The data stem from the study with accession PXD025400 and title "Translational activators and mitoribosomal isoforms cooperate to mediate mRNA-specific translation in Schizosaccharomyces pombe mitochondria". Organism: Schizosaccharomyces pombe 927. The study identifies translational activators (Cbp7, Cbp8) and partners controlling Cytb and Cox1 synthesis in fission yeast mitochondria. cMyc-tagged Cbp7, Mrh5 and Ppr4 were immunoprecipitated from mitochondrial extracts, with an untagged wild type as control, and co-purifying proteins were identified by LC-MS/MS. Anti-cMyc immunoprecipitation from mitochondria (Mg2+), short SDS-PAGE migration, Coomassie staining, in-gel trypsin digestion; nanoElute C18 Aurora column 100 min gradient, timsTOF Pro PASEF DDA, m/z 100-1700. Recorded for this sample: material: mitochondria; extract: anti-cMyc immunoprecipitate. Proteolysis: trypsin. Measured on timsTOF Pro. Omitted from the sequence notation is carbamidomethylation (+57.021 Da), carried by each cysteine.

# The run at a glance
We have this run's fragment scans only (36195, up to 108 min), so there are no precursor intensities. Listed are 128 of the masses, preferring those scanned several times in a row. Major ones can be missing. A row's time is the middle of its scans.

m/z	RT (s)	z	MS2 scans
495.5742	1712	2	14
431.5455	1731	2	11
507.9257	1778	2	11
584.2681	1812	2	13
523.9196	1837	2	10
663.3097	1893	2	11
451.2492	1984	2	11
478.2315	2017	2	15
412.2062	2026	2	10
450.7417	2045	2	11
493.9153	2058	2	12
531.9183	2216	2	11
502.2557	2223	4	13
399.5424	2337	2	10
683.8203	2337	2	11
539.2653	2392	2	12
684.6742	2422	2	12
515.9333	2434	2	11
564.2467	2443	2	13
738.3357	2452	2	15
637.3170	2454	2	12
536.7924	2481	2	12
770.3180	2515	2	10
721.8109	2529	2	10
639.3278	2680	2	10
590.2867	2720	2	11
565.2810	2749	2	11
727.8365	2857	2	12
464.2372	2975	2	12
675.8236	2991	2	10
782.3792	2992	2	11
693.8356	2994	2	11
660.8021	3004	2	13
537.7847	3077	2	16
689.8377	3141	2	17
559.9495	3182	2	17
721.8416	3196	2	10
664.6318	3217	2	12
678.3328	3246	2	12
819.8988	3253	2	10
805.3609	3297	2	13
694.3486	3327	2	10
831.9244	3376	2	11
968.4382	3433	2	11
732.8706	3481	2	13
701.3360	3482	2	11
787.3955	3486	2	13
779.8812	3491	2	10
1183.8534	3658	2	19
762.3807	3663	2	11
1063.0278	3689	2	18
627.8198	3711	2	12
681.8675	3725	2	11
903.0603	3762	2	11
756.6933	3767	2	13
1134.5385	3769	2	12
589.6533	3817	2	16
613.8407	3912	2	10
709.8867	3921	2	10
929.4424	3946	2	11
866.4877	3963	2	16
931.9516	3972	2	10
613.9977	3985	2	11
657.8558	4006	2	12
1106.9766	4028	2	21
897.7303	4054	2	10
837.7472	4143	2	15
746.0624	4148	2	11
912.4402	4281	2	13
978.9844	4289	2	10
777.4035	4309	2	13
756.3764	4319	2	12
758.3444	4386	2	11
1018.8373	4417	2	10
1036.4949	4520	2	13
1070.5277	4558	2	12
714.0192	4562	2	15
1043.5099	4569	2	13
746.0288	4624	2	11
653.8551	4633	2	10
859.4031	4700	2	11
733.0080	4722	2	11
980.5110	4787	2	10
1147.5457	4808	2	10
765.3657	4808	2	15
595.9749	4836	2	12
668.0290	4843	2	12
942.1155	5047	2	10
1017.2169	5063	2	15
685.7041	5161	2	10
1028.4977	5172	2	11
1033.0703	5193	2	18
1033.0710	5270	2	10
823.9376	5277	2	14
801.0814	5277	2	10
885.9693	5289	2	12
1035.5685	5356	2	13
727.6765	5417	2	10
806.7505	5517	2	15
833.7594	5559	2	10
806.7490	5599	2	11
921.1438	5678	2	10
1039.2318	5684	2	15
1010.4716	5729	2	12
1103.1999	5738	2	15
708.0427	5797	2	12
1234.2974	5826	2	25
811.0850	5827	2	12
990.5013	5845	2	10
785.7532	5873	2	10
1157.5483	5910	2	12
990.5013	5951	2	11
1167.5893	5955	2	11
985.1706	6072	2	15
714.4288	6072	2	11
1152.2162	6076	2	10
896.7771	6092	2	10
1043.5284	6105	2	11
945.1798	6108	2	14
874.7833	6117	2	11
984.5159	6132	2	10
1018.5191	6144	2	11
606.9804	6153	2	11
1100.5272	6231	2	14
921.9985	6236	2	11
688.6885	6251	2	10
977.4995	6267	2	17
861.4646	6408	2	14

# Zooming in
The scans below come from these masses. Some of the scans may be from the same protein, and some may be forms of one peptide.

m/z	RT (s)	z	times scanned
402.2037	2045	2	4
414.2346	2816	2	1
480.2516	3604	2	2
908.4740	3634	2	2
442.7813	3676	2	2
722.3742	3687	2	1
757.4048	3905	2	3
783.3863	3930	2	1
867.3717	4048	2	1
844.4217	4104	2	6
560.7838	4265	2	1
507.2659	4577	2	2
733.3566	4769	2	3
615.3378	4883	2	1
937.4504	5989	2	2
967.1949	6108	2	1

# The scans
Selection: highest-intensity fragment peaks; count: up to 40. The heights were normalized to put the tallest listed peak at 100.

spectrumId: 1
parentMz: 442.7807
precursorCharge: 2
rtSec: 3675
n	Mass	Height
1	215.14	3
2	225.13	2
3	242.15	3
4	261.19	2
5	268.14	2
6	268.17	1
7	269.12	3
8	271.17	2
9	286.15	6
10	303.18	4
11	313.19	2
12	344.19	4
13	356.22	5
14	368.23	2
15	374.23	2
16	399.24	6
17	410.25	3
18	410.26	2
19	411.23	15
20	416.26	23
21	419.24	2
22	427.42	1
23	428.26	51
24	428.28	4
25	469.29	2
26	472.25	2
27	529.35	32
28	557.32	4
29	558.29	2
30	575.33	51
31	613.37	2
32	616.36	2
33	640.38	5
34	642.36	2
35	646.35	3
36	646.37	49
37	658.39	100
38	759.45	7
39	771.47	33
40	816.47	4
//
Rank 1: LLEIIQR
Est. probability: 0.99
From: Protein isd11 (isd11, O60068)
Fragment assignments: y2-NH3 at 286.15; y2 at 303.18; b3 at 356.22; y3-NH3 at 399.24; y3 at 416.26; y4 at 529.35; y5-H2O at 640.38; y5 at 658.39; y6 at 771.47

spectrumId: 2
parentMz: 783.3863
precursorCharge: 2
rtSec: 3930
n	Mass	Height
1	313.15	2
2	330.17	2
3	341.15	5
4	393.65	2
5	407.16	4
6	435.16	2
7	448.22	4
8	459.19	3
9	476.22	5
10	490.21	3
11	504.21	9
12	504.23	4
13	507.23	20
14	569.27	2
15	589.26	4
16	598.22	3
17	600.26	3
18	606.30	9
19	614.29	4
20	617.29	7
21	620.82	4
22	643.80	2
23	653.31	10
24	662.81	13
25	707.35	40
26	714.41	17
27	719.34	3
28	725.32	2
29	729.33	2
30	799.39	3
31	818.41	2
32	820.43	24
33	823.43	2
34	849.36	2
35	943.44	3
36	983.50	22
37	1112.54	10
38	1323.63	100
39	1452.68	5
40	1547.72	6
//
Rank 1: LEPNEYLTVTACR
Est. probability: 0.99
From: SWI/SNF and RSC complexes subunit ssr2 (ssr2, O14470)
Fragment assignments: int(EPN) at 341.15; int(NEY) at 407.16; y4-NH3 at 490.21; int(PNEY) at 504.21; y4 at 507.23; y5 at 606.30; int(PNEYL) at 617.29; y11-H2O 2+ at 653.31; y6 at 707.35; y7 at 820.43; b8-NH3 at 943.44; y8 at 983.50; y9 at 1112.54; y11 at 1323.63; y12 at 1452.68

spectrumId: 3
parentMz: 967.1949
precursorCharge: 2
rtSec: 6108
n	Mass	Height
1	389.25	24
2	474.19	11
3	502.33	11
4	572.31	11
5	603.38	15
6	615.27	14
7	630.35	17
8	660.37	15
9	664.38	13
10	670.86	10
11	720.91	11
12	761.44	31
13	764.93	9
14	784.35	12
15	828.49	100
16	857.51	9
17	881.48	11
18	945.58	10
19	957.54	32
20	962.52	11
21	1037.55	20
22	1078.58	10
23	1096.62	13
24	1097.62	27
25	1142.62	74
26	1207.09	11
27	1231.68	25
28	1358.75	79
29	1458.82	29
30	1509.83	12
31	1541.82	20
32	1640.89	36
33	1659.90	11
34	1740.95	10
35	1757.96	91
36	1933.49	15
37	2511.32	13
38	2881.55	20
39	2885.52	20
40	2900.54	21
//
Rank 1: unknown

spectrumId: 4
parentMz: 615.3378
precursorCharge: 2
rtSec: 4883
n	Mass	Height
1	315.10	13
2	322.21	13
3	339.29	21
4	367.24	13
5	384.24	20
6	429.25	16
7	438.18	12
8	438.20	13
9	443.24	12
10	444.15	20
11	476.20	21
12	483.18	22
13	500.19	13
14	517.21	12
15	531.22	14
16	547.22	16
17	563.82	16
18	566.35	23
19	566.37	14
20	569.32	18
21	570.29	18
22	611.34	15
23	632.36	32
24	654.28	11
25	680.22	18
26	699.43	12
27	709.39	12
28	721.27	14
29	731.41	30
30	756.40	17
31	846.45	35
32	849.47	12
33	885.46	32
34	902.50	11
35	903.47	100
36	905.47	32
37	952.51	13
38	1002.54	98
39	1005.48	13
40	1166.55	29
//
Rank 1: NLVGDVCAIIR
Est. probability: 0.90
From: SWI/SNF and RSC complexes subunit ssr2 (ssr2, O14470)
Fragment assignments: y8-H2O 2+ at 443.24; y5 at 632.36; y7 at 846.45; y8-H2O at 885.46; y8 at 903.47; y9 at 1002.54

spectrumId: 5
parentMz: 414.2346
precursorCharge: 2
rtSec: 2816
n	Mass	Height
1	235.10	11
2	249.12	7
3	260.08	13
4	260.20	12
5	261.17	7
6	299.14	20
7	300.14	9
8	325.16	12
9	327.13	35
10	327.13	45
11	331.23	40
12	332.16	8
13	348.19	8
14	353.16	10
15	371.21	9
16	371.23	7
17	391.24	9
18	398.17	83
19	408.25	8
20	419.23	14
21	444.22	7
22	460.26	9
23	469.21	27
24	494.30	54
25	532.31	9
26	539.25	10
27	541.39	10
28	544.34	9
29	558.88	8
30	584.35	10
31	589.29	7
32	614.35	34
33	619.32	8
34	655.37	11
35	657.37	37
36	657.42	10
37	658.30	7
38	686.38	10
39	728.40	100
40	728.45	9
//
Rank 1: VAYYALK
Est. probability: 0.99
From: SWI/SNF and RSC complexes subunit ssr2 (ssr2, O14470)
Fragment assignments: y2 at 260.20; y3 at 331.23; int(YAL) at 348.19; int(AYY) at 398.17; int(AYYA) at 469.21; y4 at 494.30; y5 at 657.37; y6 at 728.40

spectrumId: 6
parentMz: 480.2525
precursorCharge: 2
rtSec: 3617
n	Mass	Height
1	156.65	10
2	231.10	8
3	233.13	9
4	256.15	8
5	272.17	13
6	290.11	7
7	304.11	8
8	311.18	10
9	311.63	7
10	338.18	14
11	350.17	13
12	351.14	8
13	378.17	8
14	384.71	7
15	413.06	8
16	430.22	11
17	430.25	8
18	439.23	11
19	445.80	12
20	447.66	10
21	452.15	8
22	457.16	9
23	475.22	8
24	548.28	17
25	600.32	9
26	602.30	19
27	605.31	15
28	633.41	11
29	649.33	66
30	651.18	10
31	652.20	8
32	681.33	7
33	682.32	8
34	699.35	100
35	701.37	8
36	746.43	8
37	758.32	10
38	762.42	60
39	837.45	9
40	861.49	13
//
Rank 1: LFPYTYR
Est. probability: 0.80
Other candidates: something unlisted (0.20)
From: Protein isd11 (isd11, O60068), if the peptide is right
Fragment assignments: y2 at 338.18; y5 2+ at 350.17; y3 at 439.23; y4 at 602.30; y5-H2O at 681.33; y5-NH3 at 682.32; y5 at 699.35
Probably co-isolated: VVITFEPR, 2+, precursor 480.78. Ions: y4 at 548.28; y5 at 649.33; y6 at 762.42; y7 at 861.49

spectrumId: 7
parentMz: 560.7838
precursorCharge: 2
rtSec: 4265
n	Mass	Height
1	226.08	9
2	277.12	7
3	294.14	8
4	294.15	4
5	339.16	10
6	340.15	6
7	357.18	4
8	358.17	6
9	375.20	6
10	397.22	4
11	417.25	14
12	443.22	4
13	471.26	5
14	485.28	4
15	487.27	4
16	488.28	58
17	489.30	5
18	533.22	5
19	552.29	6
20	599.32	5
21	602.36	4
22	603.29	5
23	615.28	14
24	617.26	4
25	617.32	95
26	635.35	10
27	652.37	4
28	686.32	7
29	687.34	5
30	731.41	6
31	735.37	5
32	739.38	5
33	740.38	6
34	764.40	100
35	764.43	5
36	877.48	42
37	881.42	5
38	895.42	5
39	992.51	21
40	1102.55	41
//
Rank 1: QDLFEAIER
Est. probability: 0.99
From: Catalase (cta1, P55306)
Fragment assignments: int(FE) at 277.12; b3-H2O at 339.16; b3-NH3 at 340.15; b3 at 357.18; y3 at 417.25; y4-NH3 at 471.26; y4 at 488.28; y5-H2O at 599.32; b5-H2O at 615.28; y5 at 617.32; b6-H2O at 686.32; y6 at 764.40; y7 at 877.48; y8 at 992.51

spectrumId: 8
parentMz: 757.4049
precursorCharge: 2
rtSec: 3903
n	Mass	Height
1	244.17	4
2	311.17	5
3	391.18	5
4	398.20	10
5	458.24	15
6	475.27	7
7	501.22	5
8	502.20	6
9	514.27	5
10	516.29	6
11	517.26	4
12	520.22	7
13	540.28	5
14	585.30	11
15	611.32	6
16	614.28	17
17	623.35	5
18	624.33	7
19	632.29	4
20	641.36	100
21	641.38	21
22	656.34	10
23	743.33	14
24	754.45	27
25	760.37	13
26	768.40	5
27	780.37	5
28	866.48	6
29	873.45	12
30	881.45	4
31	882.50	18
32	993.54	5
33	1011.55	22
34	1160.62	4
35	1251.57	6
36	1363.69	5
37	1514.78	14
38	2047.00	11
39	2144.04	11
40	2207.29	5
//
Rank 1: LGANFEQIPVNSPK
Est. probability: 0.90
From: Catalase (cta1, P55306)
Fragment assignments: y2 at 244.17; int(PVNS) at 398.20; b6-H2O at 614.28; y6-H2O at 623.35; y6-NH3 at 624.33; b6 at 632.29; y6 at 641.36; b7-NH3 at 743.33; y7 at 754.45; b7 at 760.37; b8 at 873.45; y8 at 882.50; y9-H2O at 993.54; y9 at 1011.55

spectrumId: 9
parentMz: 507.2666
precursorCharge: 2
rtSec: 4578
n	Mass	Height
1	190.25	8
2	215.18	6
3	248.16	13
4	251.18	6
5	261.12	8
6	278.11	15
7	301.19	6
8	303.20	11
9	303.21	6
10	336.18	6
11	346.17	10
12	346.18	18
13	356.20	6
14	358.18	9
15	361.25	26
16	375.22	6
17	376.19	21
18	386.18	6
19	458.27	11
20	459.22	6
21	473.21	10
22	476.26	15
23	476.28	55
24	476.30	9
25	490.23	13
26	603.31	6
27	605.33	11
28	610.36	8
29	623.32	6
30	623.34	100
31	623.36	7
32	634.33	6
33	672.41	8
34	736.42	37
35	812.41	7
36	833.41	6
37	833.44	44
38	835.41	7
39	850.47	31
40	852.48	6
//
Rank 1: YNIFDLTK
Est. probability: 0.99
From: Catalase (cta1, P55306)
Fragment assignments: y2 at 248.16; b2 at 278.11; y3 at 361.25; int(IFD) at 376.19; y4-H2O at 458.27; y4 at 476.28; int(NIFD) at 490.23; y5-H2O at 605.33; y5 at 623.34; y6 at 736.42; y7-NH3 at 833.44; y7 at 850.47

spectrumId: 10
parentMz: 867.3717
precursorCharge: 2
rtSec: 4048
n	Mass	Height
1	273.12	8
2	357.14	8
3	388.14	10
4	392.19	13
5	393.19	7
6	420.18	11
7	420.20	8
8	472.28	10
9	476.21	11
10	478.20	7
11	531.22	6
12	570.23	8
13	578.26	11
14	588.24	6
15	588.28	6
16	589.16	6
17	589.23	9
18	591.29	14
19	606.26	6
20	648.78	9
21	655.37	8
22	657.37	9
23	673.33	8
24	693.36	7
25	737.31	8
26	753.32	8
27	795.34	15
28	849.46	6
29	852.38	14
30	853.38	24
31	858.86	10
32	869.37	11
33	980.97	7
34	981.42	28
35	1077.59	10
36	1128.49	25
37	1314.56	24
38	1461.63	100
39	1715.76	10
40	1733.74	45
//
Rank 1: GSGAFGEFECTDDITK
Est. probability: 0.90
From: Catalase (cta1, P55306)
Fragment assignments: b4 at 273.12; a5 at 392.19; b5 at 420.18; a7 at 578.26; b7-H2O at 588.24; y5 at 591.29; b7 at 606.26; y11-H2O 2+ at 648.78; b8 at 753.32; y14 2+ at 795.34; y7 at 852.38; p-NH3 2+ at 858.86; y8 at 981.42; y9 at 1128.49; y11 at 1314.56; y12 at 1461.63; p at 1733.74

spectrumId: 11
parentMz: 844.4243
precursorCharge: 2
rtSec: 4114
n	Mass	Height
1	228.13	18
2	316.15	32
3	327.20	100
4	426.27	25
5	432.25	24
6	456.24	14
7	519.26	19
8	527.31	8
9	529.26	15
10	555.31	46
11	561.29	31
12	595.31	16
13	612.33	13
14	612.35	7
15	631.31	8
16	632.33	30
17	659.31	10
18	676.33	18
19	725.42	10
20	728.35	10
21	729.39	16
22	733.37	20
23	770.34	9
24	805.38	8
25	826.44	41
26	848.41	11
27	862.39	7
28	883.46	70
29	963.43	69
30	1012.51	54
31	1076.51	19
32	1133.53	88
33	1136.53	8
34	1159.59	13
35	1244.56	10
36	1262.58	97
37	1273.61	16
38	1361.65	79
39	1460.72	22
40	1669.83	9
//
Rank 1: NLVVEGIDDTAEGEVK
Est. probability: 0.99
From: Protein isd11 (isd11, O60068)
Fragment assignments: b2 at 228.13; b3 at 327.20; b4 at 426.27; y4 at 432.25; b5 at 555.31; y5 at 561.29; b6-NH3 at 595.31; b6 at 612.33; y6 at 632.33; b7 at 725.42; y7 at 733.37; y8 at 848.41; y9 at 963.43; y10 at 1076.51; y11 at 1133.53; y12-H2O at 1244.56; y12 at 1262.58; y13 at 1361.65; y14 at 1460.72
Probably co-isolated: TVDVNFEGPPLSQER, 2+, precursor 844.42. Ions: b3 at 316.15; b5 at 529.26; b6 at 676.33; y6 at 729.39; b7 at 805.38; y7 at 826.44; y8 at 883.46; y9 at 1012.51; y11 at 1273.61

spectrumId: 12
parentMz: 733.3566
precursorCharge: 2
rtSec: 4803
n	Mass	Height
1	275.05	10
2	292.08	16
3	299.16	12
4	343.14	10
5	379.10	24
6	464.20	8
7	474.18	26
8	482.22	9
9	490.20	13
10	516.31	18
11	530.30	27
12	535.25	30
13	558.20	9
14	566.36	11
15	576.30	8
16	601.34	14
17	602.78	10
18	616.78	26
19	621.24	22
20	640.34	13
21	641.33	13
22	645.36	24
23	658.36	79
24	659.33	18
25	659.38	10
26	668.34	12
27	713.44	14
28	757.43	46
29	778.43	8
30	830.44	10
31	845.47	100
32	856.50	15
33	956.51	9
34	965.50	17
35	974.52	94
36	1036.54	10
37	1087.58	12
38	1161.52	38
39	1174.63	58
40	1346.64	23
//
Rank 1: MCSLELSELDLR
Est. probability: 0.99
From: SWI/SNF and RSC complexes subunit ssr2 (ssr2, O14470)
Fragment assignments: b2 at 292.08; b3 at 379.10; b4-H2O at 474.18; int(CSLE) at 490.20; y4 at 516.31; b5 at 621.24; y5 at 645.36; y11-NH3 2+ at 659.33; y7 at 845.47; y8-H2O at 956.51; y8 at 974.52; y9 at 1087.58; y10 at 1174.63

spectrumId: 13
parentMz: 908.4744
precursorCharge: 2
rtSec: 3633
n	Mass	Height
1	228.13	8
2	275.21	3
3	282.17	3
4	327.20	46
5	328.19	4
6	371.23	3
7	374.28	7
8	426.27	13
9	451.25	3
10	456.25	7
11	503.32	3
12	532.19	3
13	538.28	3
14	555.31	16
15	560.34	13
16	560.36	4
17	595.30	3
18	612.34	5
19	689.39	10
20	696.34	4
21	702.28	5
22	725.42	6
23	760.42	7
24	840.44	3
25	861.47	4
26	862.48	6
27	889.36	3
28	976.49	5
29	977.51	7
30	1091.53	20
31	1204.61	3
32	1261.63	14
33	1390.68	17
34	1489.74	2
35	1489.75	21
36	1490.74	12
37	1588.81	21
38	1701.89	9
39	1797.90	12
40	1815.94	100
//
Against scan 11, the neutral mass is about 128.10 Da heavier. Shared peaks include scan 11's b2, b3, b4, b5, b6 and b7. Shifted by that mass: scan 11's y4 to 560.34 (y5 here), y5 to 689.39 (y6 here), y6 to 760.42 (y7 here), y7 to 861.47 (y8 here), y8 to 976.49 (y9 here).
Rank 1: NLVVEGIDDTAEGEVKK
Est. probability: 0.99
From: Protein isd11 (isd11, O60068)
Fragment assignments: b2 at 228.13; y2 at 275.21; b3 at 327.20; y3 at 374.28; b4 at 426.27; y4 at 503.32; b5-NH3 at 538.28; b5 at 555.31; y5 at 560.34; b6-NH3 at 595.30; b6 at 612.34; y6 at 689.39; b7 at 725.42; y7 at 760.42; b8 at 840.44; y8 at 861.47; y9 at 976.49; y10 at 1091.53; y11 at 1204.61; y12 at 1261.63; y13 at 1390.68; y14 at 1489.74; y15 at 1588.81; y16 at 1701.89; p at 1815.94

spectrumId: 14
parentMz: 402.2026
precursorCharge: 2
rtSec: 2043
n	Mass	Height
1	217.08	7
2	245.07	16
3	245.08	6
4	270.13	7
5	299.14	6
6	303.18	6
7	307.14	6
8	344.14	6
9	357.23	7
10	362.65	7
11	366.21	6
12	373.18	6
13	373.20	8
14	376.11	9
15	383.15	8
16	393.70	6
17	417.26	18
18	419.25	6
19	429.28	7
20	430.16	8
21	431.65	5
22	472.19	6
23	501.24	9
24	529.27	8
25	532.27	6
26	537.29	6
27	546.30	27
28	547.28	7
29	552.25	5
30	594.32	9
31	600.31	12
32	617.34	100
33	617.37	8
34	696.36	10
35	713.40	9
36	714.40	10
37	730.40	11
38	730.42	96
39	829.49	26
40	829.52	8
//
Rank 1: no confident match

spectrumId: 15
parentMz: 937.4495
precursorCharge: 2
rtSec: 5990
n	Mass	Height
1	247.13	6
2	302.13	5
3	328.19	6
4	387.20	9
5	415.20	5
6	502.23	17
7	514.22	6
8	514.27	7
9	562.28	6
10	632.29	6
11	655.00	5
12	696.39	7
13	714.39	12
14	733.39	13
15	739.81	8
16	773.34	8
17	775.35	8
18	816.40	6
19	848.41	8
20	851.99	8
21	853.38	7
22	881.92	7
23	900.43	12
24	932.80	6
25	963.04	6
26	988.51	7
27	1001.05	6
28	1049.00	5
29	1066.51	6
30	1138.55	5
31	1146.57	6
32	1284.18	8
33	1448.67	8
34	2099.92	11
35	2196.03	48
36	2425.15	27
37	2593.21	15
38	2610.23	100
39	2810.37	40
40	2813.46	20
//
Rank 1: unidentified

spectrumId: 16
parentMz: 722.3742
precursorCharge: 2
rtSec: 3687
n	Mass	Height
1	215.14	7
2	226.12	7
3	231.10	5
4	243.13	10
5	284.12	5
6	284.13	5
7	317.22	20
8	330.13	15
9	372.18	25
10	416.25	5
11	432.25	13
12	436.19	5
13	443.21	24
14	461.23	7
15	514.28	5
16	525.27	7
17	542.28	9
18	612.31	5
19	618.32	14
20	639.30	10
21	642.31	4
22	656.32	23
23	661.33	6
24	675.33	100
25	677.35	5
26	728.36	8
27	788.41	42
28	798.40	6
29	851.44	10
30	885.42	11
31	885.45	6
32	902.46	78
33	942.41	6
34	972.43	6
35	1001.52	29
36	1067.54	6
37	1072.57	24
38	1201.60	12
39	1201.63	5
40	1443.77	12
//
Rank 1: LEEAVNLGGEDGLK
Est. probability: 0.99
From: SWI/SNF and RSC complexes subunit ssr2 (ssr2, O14470)
Fragment assignments: a2 at 215.14; b2 at 243.13; y3 at 317.22; int(EEA) at 330.13; b3 at 372.18; y4 at 432.25; b4 at 443.21; a5 at 514.28; b5 at 542.28; y6 at 618.32; b6-NH3 at 639.30; b6 at 656.32; y7 at 675.33; y8 at 788.41; y9-NH3 at 885.42; y9 at 902.46; y10 at 1001.52; y11 at 1072.57; y12 at 1201.60

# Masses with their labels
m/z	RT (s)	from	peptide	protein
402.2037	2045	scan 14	not assigned	-
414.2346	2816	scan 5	VAYYALK	ssr2
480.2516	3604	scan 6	LFPYTYR (uncertain)	isd11, if the peptide is right
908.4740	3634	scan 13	NLVVEGIDDTAEGEVKK	isd11
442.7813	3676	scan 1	LLEIIQR	isd11
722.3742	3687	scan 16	LEEAVNLGGEDGLK	ssr2
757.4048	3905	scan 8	LGANFEQIPVNSPK	cta1
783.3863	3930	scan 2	LEPNEYLTVTACR	ssr2
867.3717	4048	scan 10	GSGAFGEFECTDDITK	cta1
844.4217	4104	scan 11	NLVVEGIDDTAEGEVK	isd11
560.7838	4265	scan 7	QDLFEAIER	cta1
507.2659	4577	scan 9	YNIFDLTK	cta1
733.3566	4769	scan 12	MCSLELSELDLR	ssr2
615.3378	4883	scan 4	NLVGDVCAIIR	ssr2
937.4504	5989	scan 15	not assigned	-
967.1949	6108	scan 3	not assigned	-

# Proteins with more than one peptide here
- Scans 1, 11 and 13: 3 peptides of Protein isd11 (isd11, O60068). These scans cover residues 60-66 and 78-94 of its 102 residues. Scan 6 may belong here too.
- Scans 2, 4, 5, 12 and 16: 5 peptides of SWI/SNF and RSC complexes subunit ssr2 (ssr2, O14470). These scans cover residues 69-81, 83-93, 365-371, 416-427 and 449-462 of its 503 residues.
- Scans 7, 8, 9 and 10: 4 peptides of Catalase (cta1, P55306). These scans cover residues 63-78, 249-257, 280-287 and 352-365 of its 512 residues.